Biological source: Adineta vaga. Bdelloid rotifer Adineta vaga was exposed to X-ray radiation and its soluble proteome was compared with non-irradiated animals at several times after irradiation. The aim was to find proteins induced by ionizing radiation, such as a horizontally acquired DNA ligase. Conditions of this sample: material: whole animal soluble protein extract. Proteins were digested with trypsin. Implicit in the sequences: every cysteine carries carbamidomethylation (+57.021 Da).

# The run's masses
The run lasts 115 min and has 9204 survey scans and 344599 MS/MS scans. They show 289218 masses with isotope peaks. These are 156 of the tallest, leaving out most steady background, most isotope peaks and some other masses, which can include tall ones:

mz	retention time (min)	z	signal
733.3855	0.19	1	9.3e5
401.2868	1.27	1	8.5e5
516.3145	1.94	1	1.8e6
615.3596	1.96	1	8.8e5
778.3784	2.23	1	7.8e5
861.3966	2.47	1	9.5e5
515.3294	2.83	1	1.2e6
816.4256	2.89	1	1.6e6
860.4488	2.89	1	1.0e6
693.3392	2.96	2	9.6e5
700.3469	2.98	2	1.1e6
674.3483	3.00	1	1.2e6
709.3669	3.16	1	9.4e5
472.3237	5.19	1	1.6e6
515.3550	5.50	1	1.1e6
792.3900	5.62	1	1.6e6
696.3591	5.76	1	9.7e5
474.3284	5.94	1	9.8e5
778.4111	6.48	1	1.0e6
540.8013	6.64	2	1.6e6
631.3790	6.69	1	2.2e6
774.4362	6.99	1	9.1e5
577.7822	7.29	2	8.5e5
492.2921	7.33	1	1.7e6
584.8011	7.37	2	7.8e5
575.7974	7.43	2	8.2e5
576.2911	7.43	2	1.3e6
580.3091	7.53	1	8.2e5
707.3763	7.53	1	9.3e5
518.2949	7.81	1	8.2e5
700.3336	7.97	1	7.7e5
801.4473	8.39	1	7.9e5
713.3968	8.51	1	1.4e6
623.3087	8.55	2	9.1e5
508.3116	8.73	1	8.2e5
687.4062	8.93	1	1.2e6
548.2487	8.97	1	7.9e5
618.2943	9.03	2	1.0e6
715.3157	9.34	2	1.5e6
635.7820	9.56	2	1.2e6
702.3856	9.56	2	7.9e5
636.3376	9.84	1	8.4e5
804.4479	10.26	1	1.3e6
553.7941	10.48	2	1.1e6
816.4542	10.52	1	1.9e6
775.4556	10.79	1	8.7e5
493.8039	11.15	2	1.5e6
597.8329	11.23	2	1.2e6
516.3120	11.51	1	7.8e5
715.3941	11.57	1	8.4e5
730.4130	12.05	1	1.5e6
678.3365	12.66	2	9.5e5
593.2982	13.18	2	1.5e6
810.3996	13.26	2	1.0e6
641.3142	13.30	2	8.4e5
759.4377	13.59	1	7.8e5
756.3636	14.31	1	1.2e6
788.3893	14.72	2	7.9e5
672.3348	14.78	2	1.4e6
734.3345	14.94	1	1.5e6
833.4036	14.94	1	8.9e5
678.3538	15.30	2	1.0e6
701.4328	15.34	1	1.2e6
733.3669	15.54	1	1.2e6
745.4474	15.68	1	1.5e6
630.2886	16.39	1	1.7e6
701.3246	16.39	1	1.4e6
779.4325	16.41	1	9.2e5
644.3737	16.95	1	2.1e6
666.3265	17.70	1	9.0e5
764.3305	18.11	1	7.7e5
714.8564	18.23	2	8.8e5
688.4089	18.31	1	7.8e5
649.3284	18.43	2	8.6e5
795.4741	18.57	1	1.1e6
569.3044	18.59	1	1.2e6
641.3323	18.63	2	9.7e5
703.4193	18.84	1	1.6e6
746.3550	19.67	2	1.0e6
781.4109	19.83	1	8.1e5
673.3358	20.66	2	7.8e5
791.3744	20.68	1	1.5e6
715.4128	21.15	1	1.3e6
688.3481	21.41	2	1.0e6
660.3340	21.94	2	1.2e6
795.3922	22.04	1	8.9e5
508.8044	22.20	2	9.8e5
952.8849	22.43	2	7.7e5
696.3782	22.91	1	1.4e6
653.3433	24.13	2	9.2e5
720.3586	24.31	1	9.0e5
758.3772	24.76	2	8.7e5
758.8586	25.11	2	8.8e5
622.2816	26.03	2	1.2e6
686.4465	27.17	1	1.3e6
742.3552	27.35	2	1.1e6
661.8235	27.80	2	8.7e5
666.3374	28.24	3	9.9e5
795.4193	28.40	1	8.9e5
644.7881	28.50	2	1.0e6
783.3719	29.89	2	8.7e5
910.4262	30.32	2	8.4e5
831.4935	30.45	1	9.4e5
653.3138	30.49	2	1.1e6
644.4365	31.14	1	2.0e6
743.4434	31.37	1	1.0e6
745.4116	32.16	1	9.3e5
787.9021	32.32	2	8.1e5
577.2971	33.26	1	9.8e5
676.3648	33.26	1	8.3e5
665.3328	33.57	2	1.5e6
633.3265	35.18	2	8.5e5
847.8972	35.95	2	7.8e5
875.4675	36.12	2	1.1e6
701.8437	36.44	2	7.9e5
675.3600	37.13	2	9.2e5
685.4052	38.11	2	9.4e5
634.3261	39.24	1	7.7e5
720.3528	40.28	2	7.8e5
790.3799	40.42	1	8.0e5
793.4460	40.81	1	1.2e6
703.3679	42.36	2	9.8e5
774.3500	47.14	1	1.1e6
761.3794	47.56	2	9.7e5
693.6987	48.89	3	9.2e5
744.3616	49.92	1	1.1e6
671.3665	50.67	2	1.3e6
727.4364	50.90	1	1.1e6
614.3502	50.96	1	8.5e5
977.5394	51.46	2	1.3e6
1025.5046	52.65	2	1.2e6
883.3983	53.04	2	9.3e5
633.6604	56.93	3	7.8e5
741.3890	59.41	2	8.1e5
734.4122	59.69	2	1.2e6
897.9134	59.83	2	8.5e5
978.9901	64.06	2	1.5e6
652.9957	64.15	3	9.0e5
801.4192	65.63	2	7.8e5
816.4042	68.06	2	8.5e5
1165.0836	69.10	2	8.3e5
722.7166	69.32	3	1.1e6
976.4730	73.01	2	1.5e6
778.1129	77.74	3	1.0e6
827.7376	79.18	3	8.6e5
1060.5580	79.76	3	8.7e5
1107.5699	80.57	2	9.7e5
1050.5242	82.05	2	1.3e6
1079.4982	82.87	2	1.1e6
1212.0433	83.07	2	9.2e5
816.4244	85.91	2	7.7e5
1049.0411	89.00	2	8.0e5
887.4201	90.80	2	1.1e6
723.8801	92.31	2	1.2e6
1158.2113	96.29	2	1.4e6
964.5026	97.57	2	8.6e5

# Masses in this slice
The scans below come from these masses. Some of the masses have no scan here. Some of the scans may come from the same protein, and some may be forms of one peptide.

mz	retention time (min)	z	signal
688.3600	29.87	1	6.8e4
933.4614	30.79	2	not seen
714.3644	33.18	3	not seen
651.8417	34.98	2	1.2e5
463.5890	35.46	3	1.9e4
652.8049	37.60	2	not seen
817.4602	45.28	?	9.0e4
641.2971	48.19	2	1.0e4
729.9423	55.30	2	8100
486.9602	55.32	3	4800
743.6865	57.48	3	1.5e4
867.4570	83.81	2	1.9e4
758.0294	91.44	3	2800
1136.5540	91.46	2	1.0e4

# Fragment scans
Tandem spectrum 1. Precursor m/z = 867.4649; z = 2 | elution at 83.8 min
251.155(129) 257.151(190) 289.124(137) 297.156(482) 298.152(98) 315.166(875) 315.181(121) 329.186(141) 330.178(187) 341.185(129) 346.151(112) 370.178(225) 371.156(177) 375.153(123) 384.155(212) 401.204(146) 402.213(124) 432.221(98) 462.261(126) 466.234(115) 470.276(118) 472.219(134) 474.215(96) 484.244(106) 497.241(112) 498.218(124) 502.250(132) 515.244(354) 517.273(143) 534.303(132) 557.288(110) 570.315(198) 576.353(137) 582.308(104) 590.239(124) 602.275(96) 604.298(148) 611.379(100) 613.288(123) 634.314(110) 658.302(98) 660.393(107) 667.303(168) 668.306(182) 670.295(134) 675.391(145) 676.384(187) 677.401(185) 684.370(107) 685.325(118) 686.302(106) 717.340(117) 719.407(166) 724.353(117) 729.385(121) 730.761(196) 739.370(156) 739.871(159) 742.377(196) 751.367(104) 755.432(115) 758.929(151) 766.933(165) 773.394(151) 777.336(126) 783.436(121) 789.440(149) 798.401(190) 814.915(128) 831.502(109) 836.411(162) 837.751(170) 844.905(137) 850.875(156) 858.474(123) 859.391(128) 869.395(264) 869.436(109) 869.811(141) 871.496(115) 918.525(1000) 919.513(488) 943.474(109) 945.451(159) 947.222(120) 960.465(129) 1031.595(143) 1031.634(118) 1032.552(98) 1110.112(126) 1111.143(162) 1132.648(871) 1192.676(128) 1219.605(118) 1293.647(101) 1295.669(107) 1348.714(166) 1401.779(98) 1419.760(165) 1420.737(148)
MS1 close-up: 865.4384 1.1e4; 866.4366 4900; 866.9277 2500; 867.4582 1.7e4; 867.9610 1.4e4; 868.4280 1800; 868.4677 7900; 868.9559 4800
Suggested sequence: NSIAESTIEITIDSLK
Match confidence: high, 99%
Matched peaks: 462.261 = y4, 676.384 = y6, 918.525 = y8, 1031.595 = y9, 1132.648 = y10, 1348.714 = y12, 1419.760 = y13, 766.933 = y14 2+, 315.166 = b3, 515.244 = b5, 602.275 = b6, 945.451 = b9, 297.156 = b3-H2O, 497.241 = b5-H2O, 498.218 = b5-NH3, 685.325 = b7-H2O, 686.302 = b7-NH3, 798.401 = b8-H2O, 401.204 = internal SIAE

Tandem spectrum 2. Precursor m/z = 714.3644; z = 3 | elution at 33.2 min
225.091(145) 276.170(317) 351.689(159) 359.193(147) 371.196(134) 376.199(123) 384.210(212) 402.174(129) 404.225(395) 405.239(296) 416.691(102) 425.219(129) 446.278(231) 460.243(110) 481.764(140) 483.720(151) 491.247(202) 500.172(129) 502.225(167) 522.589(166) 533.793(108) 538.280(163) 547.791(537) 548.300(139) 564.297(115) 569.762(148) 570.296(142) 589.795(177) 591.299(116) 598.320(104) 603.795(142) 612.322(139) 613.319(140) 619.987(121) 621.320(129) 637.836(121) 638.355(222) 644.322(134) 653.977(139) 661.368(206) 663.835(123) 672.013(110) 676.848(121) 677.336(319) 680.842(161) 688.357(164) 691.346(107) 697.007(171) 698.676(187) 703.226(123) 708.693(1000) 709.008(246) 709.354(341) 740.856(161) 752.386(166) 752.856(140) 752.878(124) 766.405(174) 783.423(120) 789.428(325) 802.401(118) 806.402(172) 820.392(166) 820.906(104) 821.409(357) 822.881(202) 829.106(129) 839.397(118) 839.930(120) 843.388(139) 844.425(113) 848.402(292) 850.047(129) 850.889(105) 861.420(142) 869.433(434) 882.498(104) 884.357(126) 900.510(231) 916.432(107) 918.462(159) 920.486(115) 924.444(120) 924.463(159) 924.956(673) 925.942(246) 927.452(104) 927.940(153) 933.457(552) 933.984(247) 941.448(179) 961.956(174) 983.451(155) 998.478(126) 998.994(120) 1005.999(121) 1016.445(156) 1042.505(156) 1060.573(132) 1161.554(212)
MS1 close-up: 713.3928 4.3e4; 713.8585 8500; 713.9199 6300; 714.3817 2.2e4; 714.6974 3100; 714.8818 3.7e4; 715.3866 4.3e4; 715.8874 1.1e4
Suggested sequence: FKQPHQTLNEEQSQWIK
Match confidence: high, 99%
Matched peaks: 446.278 = y3, 661.368 = y5, 789.428 = y6, 918.462 = y7, 1161.554 = y9, 688.357 = y11 2+, 752.386 = y12 2+, 820.906 = y13 2+, 869.433 = y14 2+, 933.457 = y15 2+, 276.170 = b2, 404.225 = b3, 766.405 = b6, 547.791 = b9 2+, 612.322 = b10 2+, 740.856 = b12 2+, 848.402 = b14 2+, 941.448 = b15 2+, 924.463 = y15-H2O 2+, 924.956 = y15-NH3 2+, 621.320 = b5-NH3, 425.219 = b7-H2O 2+, 481.764 = b8-H2O 2+, 603.795 = b10-NH3 2+, 839.397 = b14-H2O 2+, 708.693 = prec-NH3 3+, 402.174 = internal SQW

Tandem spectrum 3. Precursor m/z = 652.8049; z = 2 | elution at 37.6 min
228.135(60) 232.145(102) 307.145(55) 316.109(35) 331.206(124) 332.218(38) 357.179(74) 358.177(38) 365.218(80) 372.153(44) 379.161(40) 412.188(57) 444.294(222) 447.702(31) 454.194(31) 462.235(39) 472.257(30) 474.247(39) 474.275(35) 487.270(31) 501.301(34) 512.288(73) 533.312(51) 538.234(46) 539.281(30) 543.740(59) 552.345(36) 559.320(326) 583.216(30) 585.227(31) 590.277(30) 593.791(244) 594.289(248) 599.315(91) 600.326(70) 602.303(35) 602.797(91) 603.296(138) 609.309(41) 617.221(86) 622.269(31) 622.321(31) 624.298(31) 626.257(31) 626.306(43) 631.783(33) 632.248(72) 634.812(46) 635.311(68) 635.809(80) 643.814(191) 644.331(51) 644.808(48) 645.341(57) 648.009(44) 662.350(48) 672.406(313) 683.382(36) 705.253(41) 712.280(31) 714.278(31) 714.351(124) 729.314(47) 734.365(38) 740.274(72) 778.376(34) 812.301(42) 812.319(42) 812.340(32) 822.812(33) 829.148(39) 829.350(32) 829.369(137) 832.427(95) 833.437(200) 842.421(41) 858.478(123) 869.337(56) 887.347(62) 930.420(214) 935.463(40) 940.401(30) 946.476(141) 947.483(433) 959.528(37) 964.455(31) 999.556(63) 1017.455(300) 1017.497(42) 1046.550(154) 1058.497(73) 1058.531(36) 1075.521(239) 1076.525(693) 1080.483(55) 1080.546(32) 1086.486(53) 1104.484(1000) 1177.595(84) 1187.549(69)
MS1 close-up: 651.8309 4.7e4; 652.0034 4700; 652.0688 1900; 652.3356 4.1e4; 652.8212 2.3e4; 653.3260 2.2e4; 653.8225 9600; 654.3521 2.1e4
Suggested sequence: TVSSTDDSFFAK
Match confidence: high, 99%
Matched peaks: 365.218 = y3, 512.288 = y4, 599.315 = y5, 714.351 = y6, 829.369 = y7, 930.420 = y8, 1017.455 = y9, 1104.484 = y10, 940.401 = b9, 812.340 = y7-NH3, 1086.486 = y10-H2O, 543.740 = y10-H2O 2+, 357.179 = b4-H2O
Likely also present: KMSTPVEILCK, 2+, precursor 653.35. Ions: 307.145 = y2, 533.312 = y4, 662.350 = y5, 858.478 = y7, 959.528 = y8, 999.556 = b9, 1046.550 = y9, 1177.595 = y10

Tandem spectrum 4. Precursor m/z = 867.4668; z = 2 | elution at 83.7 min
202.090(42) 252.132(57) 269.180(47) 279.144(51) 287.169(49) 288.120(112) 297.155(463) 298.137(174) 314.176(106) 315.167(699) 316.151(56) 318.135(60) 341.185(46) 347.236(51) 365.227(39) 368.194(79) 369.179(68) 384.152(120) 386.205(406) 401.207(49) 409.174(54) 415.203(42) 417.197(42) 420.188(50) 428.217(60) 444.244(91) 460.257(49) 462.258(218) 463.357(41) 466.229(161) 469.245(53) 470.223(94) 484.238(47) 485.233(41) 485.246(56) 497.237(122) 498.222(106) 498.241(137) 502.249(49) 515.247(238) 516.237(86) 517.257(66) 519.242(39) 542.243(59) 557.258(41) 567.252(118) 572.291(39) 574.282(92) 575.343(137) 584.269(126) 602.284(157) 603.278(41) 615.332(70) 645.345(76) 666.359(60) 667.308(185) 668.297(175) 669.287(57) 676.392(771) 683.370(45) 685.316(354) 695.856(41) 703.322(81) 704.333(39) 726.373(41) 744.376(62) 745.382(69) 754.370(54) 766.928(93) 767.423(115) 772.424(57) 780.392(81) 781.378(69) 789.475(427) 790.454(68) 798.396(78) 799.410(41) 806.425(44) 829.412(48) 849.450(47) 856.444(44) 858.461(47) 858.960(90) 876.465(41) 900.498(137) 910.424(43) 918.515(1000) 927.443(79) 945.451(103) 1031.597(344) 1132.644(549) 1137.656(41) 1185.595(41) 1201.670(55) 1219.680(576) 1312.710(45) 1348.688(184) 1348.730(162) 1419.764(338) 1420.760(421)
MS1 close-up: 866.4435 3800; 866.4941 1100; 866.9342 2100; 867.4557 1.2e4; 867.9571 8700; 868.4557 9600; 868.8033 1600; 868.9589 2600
The same precursor as scan 1 and at about the same time. Recurring here: scan 1's y4, y6, y8, y9, y10, y12, y13 and y14 2+.
Suggested sequence: NSIAESTIEITIDSLK
Match confidence: high, 99%
Matched peaks: 462.258 = y4, 575.343 = y5, 676.392 = y6, 789.475 = y7, 918.515 = y8, 1031.597 = y9, 1132.644 = y10, 1219.680 = y11, 1348.730 = y12, 1419.764 = y13, 766.928 = y14 2+, 315.167 = b3, 386.205 = b4, 515.247 = b5, 602.284 = b6, 703.322 = b7, 945.451 = b9, 444.244 = y4-H2O, 900.498 = y8-H2O, 1201.670 = y11-H2O, 666.359 = y12-NH3 2+, 297.155 = b3-H2O, 298.137 = b3-NH3, 368.194 = b4-H2O, 369.179 = b4-NH3, 497.237 = b5-H2O, 498.222 = b5-NH3, 584.269 = b6-H2O, 685.316 = b7-H2O, 798.396 = b8-H2O, 927.443 = b9-H2O, 287.169 = a3, 574.282 = a6, 858.461 = prec-H2O 2+, 858.960 = prec-NH3 2+, 288.120 = internal AES, 316.151 = internal IDS, 401.207 = internal SIAE, 417.197 = internal TIDS, 767.423 = y14 2+ M+1, 1420.760 = y13 M+1

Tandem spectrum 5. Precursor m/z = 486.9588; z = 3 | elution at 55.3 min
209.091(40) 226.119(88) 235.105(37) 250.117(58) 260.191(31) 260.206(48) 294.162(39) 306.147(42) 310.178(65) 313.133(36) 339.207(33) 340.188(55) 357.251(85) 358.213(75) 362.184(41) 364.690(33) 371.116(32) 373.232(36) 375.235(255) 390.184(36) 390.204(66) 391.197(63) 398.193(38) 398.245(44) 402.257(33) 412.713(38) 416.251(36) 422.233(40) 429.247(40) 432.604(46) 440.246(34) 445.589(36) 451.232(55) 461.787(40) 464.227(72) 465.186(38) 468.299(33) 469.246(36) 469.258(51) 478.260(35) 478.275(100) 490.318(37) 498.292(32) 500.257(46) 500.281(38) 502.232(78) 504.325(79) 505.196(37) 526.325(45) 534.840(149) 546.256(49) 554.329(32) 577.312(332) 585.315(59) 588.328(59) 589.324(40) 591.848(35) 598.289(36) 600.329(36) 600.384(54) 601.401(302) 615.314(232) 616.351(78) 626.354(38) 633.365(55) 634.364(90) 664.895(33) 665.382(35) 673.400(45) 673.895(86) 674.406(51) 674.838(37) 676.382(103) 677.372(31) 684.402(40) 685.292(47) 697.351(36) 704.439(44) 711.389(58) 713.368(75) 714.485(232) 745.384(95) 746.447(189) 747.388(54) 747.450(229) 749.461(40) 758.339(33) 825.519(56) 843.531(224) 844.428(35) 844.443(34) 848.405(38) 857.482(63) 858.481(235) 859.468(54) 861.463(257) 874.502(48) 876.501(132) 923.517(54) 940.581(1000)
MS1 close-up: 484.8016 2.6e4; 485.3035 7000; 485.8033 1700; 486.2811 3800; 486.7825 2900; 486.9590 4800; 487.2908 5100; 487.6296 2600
Suggested sequence: LYNKPELLISLR
Match confidence: high, 99%
Matched peaks: 375.235 = y3, 601.401 = y5, 714.485 = y6, 843.531 = y7, 940.581 = y8, 534.840 = y9 2+, 673.400 = y11 2+, 391.197 = b3, 616.351 = b5, 745.384 = b6, 858.481 = b7, 358.213 = y3-NH3, 825.519 = y7-H2O, 461.787 = y8-H2O 2+, 526.325 = y9-NH3 2+, 664.895 = y11-NH3 2+, 364.690 = b6-NH3 2+, 634.364 = b11-NH3 2+, 340.188 = internal PEL

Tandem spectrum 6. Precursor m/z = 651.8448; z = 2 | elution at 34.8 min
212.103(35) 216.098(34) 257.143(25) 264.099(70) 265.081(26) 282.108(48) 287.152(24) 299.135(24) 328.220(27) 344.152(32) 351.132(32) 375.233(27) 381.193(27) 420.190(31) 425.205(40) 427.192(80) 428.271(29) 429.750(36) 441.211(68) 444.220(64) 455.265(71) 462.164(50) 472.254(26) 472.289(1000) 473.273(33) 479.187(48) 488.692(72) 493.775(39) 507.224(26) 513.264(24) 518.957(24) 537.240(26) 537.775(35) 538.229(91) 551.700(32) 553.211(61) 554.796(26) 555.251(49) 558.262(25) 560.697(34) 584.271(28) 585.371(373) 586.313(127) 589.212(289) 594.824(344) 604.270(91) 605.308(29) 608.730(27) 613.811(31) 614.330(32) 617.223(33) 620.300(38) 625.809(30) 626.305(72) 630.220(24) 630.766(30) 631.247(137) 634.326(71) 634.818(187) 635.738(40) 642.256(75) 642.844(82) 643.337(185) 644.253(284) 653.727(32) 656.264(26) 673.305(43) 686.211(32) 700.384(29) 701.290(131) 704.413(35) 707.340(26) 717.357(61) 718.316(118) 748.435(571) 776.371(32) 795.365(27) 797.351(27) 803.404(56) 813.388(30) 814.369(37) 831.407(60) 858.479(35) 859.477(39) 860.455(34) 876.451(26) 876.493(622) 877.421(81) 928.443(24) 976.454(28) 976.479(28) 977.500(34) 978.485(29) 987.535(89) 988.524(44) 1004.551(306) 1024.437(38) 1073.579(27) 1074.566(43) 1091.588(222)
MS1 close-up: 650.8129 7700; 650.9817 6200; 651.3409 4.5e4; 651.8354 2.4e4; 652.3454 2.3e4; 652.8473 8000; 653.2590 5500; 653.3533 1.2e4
Suggested sequence: unidentified

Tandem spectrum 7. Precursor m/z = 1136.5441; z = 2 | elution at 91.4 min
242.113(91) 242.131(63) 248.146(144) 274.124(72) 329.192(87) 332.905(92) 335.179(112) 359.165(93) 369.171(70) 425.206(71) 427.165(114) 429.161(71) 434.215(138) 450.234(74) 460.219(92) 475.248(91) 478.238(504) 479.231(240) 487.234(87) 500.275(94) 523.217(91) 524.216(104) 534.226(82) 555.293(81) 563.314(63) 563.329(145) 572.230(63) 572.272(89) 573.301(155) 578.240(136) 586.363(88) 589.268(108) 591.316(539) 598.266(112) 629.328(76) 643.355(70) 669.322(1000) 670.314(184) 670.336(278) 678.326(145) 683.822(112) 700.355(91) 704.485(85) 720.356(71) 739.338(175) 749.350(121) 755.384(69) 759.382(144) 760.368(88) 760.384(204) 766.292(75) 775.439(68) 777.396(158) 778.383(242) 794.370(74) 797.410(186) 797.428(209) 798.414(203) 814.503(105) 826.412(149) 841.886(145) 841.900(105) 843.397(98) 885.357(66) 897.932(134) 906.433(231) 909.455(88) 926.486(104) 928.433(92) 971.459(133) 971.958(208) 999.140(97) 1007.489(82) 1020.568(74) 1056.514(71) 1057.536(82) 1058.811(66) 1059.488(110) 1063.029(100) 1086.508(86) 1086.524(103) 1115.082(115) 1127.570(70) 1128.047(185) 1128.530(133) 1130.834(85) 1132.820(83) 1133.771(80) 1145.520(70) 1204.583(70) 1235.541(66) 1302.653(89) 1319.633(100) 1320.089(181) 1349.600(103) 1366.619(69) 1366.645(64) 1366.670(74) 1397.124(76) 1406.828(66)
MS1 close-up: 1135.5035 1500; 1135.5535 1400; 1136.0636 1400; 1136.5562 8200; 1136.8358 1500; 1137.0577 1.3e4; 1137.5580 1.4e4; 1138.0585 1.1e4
Suggested sequence: TSAAFLWEYFMQKPFYDK
Match confidence: high, 99%
Matched peaks: 425.206 = y3, 572.272 = y4, 669.322 = y5, 797.428 = y6, 1056.514 = y8, 1366.645 = y10, 683.822 = y10 2+, 897.932 = y13 2+, 971.459 = y14 2+, 478.238 = b5, 591.316 = b6, 777.396 = b7, 906.433 = b8, 1349.600 = y10-NH3, 739.338 = y11-H2O 2+, 242.113 = b3-H2O, 460.219 = b5-H2O, 573.301 = b6-H2O, 759.382 = b7-H2O, 841.900 = b14-H2O 2+, 450.234 = a5, 1128.047 = prec-NH3 2+, 523.217 = internal PFYD, 971.958 = y14 2+ M+1

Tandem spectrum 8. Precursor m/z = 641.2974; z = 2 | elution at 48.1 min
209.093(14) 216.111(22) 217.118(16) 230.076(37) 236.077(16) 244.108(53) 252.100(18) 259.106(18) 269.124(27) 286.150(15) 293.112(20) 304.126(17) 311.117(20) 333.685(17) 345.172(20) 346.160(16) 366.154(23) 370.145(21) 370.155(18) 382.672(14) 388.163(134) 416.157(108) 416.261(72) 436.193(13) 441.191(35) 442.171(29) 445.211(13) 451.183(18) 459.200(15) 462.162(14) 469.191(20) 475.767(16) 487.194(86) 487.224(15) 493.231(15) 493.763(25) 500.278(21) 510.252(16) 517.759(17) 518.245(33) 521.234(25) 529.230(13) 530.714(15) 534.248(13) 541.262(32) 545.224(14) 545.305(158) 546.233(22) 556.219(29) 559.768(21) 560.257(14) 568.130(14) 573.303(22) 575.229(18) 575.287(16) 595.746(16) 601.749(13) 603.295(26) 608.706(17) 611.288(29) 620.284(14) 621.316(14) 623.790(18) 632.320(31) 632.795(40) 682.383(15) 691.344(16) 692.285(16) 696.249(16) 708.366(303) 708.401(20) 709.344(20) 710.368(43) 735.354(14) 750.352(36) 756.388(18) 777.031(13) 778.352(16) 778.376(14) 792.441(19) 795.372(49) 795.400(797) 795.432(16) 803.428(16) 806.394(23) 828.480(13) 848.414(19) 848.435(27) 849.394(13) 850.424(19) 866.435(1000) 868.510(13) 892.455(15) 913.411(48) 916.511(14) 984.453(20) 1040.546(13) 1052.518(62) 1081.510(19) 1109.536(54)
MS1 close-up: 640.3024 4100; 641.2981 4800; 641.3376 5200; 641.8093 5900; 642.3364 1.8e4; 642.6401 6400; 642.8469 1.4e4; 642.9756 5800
Suggested sequence: DGGWASYELQR
Match confidence: high, 99%
Matched peaks: 416.261 = y3, 545.305 = y4, 708.366 = y5, 795.400 = y6, 866.435 = y7, 1052.518 = y8, 1109.536 = y9, 230.076 = b3, 416.157 = b4, 487.194 = b5, 286.150 = y2-NH3, 691.344 = y5-NH3, 778.376 = y6-NH3, 517.759 = y8-H2O 2+, 518.245 = y8-NH3 2+, 556.219 = b6-H2O, 388.163 = a4, 459.200 = a5, 244.108 = internal GW, 293.112 = internal YE, 451.183 = internal ASYE, 493.231 = internal SYEL

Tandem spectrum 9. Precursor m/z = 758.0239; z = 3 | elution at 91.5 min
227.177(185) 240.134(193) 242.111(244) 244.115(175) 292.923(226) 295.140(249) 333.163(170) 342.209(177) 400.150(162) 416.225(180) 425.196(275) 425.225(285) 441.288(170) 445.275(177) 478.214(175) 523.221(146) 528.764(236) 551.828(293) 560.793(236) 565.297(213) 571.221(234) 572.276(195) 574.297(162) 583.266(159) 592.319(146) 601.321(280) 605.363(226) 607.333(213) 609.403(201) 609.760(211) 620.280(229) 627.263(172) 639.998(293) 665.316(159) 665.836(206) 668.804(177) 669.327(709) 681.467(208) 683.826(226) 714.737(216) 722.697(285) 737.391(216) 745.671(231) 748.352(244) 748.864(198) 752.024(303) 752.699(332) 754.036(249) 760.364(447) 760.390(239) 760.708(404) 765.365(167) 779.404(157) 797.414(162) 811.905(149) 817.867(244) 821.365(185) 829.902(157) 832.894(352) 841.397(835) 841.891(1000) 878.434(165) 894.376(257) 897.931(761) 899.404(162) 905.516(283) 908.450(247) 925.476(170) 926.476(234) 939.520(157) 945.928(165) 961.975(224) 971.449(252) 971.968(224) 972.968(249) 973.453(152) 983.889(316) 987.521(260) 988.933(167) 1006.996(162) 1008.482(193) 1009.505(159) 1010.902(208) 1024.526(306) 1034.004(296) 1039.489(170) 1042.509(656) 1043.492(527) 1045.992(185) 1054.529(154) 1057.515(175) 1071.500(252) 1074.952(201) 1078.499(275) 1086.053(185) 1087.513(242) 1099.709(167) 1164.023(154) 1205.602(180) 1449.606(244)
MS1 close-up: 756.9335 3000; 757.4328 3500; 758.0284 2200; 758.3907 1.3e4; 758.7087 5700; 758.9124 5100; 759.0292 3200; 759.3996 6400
The same neutral mass as scan 7, in a different charge state and at about the same time. The peaks in common include scan 7's y3, y4, y5, y6, y10 2+, y13 2+ and y14 2+.
Suggested sequence: TSAAFLWEYFMQKPFYDK
Match confidence: fairly high, 90%
Matched peaks: 425.196 = y3, 572.276 = y4, 669.327 = y5, 797.414 = y6, 925.476 = y7, 528.764 = y8 2+, 683.826 = y10 2+, 748.352 = y11 2+, 841.397 = y12 2+, 897.931 = y13 2+, 971.449 = y14 2+, 1006.996 = y15 2+, 1042.509 = y16 2+, 779.404 = y6-H2O, 908.450 = y7-NH3, 1039.489 = y8-NH3, 1034.004 = y16-NH3 2+, 242.111 = b3-H2O, 841.891 = b14-H2O 2+, 752.024 = prec-H2O 3+, 523.221 = internal PFYD, 571.221 = internal EYFM

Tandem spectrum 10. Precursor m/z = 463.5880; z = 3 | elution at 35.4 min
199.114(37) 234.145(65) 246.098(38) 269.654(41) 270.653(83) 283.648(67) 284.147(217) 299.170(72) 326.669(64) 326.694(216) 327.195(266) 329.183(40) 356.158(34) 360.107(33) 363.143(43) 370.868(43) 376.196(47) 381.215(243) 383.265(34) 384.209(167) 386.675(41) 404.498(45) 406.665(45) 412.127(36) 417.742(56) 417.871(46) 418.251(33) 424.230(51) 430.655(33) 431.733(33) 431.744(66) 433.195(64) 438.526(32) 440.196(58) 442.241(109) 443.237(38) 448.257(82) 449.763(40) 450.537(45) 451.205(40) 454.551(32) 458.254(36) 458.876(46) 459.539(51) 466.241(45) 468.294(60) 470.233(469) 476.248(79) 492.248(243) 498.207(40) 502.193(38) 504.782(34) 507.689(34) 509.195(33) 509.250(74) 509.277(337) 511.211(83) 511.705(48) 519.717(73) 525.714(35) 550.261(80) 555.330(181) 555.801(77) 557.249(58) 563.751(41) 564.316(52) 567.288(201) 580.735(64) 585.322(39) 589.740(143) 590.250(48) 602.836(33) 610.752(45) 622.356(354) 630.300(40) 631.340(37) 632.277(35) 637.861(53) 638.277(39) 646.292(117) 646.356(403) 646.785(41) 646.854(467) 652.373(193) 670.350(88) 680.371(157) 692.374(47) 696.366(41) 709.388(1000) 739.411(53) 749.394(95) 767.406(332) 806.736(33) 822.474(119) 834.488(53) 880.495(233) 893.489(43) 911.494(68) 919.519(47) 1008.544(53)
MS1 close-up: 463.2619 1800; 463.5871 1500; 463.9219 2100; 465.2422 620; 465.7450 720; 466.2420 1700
Suggested sequence: FINMLSIWYAK with an M+3 precursor
Match confidence: fairly high, 95%
Matched peaks: 381.215 = y3, 567.288 = y4, 284.147 = y4 2+, 680.371 = y5, 767.406 = y6, 384.209 = y6 2+, 880.495 = y7, 550.261 = y4-NH3, 749.394 = y6-H2O, 431.744 = y7-H2O 2+

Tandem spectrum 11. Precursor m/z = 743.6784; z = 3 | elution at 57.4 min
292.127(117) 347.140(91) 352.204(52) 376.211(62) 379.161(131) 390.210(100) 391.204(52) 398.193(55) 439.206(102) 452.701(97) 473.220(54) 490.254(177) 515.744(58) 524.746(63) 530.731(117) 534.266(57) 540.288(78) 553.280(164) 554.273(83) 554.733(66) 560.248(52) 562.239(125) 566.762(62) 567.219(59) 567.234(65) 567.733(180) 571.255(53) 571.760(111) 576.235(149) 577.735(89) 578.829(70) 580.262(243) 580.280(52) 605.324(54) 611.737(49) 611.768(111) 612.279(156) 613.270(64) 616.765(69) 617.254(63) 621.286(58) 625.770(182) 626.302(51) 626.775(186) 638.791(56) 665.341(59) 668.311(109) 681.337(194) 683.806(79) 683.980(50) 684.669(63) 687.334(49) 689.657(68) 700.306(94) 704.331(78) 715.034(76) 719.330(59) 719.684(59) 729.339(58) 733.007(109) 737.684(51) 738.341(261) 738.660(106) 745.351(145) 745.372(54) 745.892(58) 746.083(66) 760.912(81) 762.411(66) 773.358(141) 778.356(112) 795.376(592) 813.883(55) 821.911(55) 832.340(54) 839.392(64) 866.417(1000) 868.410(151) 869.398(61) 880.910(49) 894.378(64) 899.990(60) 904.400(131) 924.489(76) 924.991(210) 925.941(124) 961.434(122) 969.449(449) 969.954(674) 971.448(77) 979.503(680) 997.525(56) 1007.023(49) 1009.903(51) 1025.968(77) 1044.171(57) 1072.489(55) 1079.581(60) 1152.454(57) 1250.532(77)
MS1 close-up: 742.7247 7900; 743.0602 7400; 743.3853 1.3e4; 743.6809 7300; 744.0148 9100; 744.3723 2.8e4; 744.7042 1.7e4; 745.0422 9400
Suggested sequence: YQSGSHLMSCVLANQYGWK
Match confidence: high, 99%
Matched peaks: 390.210 = y3, 553.280 = y4, 681.337 = y5, 795.376 = y6, 398.193 = y6 2+, 866.417 = y7, 979.503 = y8, 490.254 = y8 2+, 925.941 = y16 2+, 969.449 = y17 2+, 292.127 = b2, 379.161 = b3, 773.358 = b7, 904.400 = b8, 452.701 = b8 2+, 576.235 = b10 2+, 1250.532 = b11, 625.770 = b11 2+, 778.356 = y6-NH3, 567.234 = b10-H2O 2+, 616.765 = b11-H2O 2+, 617.254 = b11-NH3 2+, 737.684 = prec-H2O 3+, 347.140 = internal SCV, 969.954 = y17 2+ M+1

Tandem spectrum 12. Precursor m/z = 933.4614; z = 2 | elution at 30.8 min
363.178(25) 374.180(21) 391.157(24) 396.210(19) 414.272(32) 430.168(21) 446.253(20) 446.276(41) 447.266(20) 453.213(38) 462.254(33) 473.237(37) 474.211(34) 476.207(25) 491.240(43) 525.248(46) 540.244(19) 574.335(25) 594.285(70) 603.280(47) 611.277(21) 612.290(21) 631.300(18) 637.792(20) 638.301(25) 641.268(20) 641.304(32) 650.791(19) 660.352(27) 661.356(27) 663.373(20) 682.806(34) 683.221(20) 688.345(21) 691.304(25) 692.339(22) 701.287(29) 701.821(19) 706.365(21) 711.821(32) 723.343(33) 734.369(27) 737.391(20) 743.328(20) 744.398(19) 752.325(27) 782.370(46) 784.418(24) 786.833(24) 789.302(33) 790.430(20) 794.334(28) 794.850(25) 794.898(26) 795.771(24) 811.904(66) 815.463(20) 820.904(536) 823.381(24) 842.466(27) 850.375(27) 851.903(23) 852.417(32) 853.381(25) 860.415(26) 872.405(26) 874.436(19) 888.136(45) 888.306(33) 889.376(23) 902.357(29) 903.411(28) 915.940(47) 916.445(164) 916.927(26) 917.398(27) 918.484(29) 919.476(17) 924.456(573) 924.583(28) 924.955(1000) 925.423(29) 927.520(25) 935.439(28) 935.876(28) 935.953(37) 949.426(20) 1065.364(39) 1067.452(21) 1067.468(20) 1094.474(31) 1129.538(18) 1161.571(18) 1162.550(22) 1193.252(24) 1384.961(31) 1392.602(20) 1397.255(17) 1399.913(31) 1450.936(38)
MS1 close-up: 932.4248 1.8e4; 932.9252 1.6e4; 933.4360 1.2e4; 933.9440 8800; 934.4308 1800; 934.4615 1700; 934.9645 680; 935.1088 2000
Relative to scan 2, the neutral mass is about 275.16 Da lighter. The peaks in common include that scan's y3, y5, y9, y11 2+ and y13 2+. Moved by the same mass, divided by the ion's charge: that scan's b6 to 491.240 (b4 here), b12 2+ to 603.280 (b10 2+ here).
Suggested sequence: QPHQTLNEEQSQWIK
Match confidence: high, 98%
Matched peaks: 446.276 = y3, 574.335 = y4, 661.356 = y5, 918.484 = y7, 1161.571 = y9, 688.345 = y11 2+, 820.904 = y13 2+, 363.178 = b3, 491.240 = b4, 603.280 = b10 2+, 860.415 = b14 2+, 811.904 = y13-H2O 2+, 474.211 = b4-NH3, 594.285 = b10-H2O 2+, 637.792 = b11-H2O 2+, 701.821 = b12-H2O 2+, 794.850 = b13-H2O 2+, 851.903 = b14-NH3 2+, 924.456 = prec-H2O 2+, 924.955 = prec-NH3 2+

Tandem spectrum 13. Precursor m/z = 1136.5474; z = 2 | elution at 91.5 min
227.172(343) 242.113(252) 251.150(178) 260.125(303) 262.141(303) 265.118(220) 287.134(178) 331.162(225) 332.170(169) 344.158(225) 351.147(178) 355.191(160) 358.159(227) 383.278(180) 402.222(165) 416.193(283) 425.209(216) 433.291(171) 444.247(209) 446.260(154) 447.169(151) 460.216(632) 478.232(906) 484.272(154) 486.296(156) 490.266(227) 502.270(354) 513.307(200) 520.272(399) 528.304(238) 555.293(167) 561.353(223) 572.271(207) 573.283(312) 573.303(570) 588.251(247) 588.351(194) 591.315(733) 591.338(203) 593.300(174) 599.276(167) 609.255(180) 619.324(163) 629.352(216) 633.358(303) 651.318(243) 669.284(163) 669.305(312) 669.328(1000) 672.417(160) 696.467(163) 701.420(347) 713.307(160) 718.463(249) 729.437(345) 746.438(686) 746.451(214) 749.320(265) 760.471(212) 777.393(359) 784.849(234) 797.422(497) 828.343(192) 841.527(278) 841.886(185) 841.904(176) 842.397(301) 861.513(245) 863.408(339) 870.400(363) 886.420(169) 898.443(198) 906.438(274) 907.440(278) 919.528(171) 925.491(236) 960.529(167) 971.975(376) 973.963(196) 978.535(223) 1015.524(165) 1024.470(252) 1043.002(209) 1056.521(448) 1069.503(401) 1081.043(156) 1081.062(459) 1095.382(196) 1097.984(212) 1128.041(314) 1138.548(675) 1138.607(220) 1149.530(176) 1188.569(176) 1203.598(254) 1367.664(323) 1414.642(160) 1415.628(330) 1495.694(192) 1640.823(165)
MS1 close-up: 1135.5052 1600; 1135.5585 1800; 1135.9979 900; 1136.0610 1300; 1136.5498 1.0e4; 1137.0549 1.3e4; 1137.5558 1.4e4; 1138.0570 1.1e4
The same precursor as scan 7 and at about the same time. The peaks in common include scan 7's b6, b7, b8, y3, y4, y5, y6 and y8.
Suggested sequence: TSAAFLWEYFMQKPFYDK
Match confidence: high, 99%
Matched peaks: 262.141 = y2, 425.209 = y3, 572.271 = y4, 669.328 = y5, 797.422 = y6, 925.491 = y7, 1056.521 = y8, 1203.598 = y9, 1495.694 = y11, 260.125 = b3, 331.162 = b4, 478.232 = b5, 591.315 = b6, 777.393 = b7, 906.438 = b8, 1069.503 = b9, 651.318 = y5-H2O, 593.300 = y9-H2O 2+, 242.113 = b3-H2O, 460.216 = b5-H2O, 573.303 = b6-H2O, 841.904 = b14-H2O 2+, 842.397 = b14-NH3 2+, 1128.041 = prec-NH3 2+, 907.440 = b8 M+1

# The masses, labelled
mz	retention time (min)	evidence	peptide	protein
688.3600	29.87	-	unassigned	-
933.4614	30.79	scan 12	QPHQTLNEEQSQWIK	THO complex subunit 1 (A0A814D6H7)
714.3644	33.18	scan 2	FKQPHQTLNEEQSQWIK	THO complex subunit 1 (A0A814D6H7)
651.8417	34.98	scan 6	unassigned	-
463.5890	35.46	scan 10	FINMLSIWYAK with an M+3 precursor	a variant or close relative of Terpene cyclase/mutase family member (A0A813W863)
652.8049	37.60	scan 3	TVSSTDDSFFAK	THO complex subunit 1 (A0A814D6H7)
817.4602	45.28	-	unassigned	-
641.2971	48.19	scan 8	DGGWASYELQR	Terpene cyclase/mutase family member (A0A813W863)
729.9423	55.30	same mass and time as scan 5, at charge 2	LYNKPELLISLR	Ca3427-like PBP 2 domain-containing protein (A0A815L4H9)
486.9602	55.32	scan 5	LYNKPELLISLR	Ca3427-like PBP 2 domain-containing protein (A0A815L4H9)
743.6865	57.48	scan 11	YQSGSHLMSCVLANQYGWK	Ca3427-like PBP 2 domain-containing protein (A0A815L4H9)
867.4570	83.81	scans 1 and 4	NSIAESTIEITIDSLK	Ca3427-like PBP 2 domain-containing protein (A0A815L4H9)
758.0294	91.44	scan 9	TSAAFLWEYFMQKPFYDK	Ca3427-like PBP 2 domain-containing protein (A0A815L4H9)
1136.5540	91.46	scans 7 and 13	TSAAFLWEYFMQKPFYDK	Ca3427-like PBP 2 domain-containing protein (A0A815L4H9)

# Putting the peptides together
- Scans 1, 4, 5, 7, 9, 11 and 13: 4 peptides of Ca3427-like PBP 2 domain-containing protein (EDS130_LOCUS36245, A0A815L4H9, Adineta ricciae). These scans cover residues 121-139, 162-179, 260-275 and 309-320 of its 584 residues.
- Scans 2, 3 and 12: 3 peptides of THO complex subunit 1 (EDS130_LOCUS12336, A0A814D6H7, Adineta ricciae). These scans cover residues 289-300 and 338-354 of its 637 residues.
- Scans 8 and 10: 2 peptides of Terpene cyclase/mutase family member (OKA104_LOCUS18401, A0A813W863, Adineta steineri) or of its close relatives.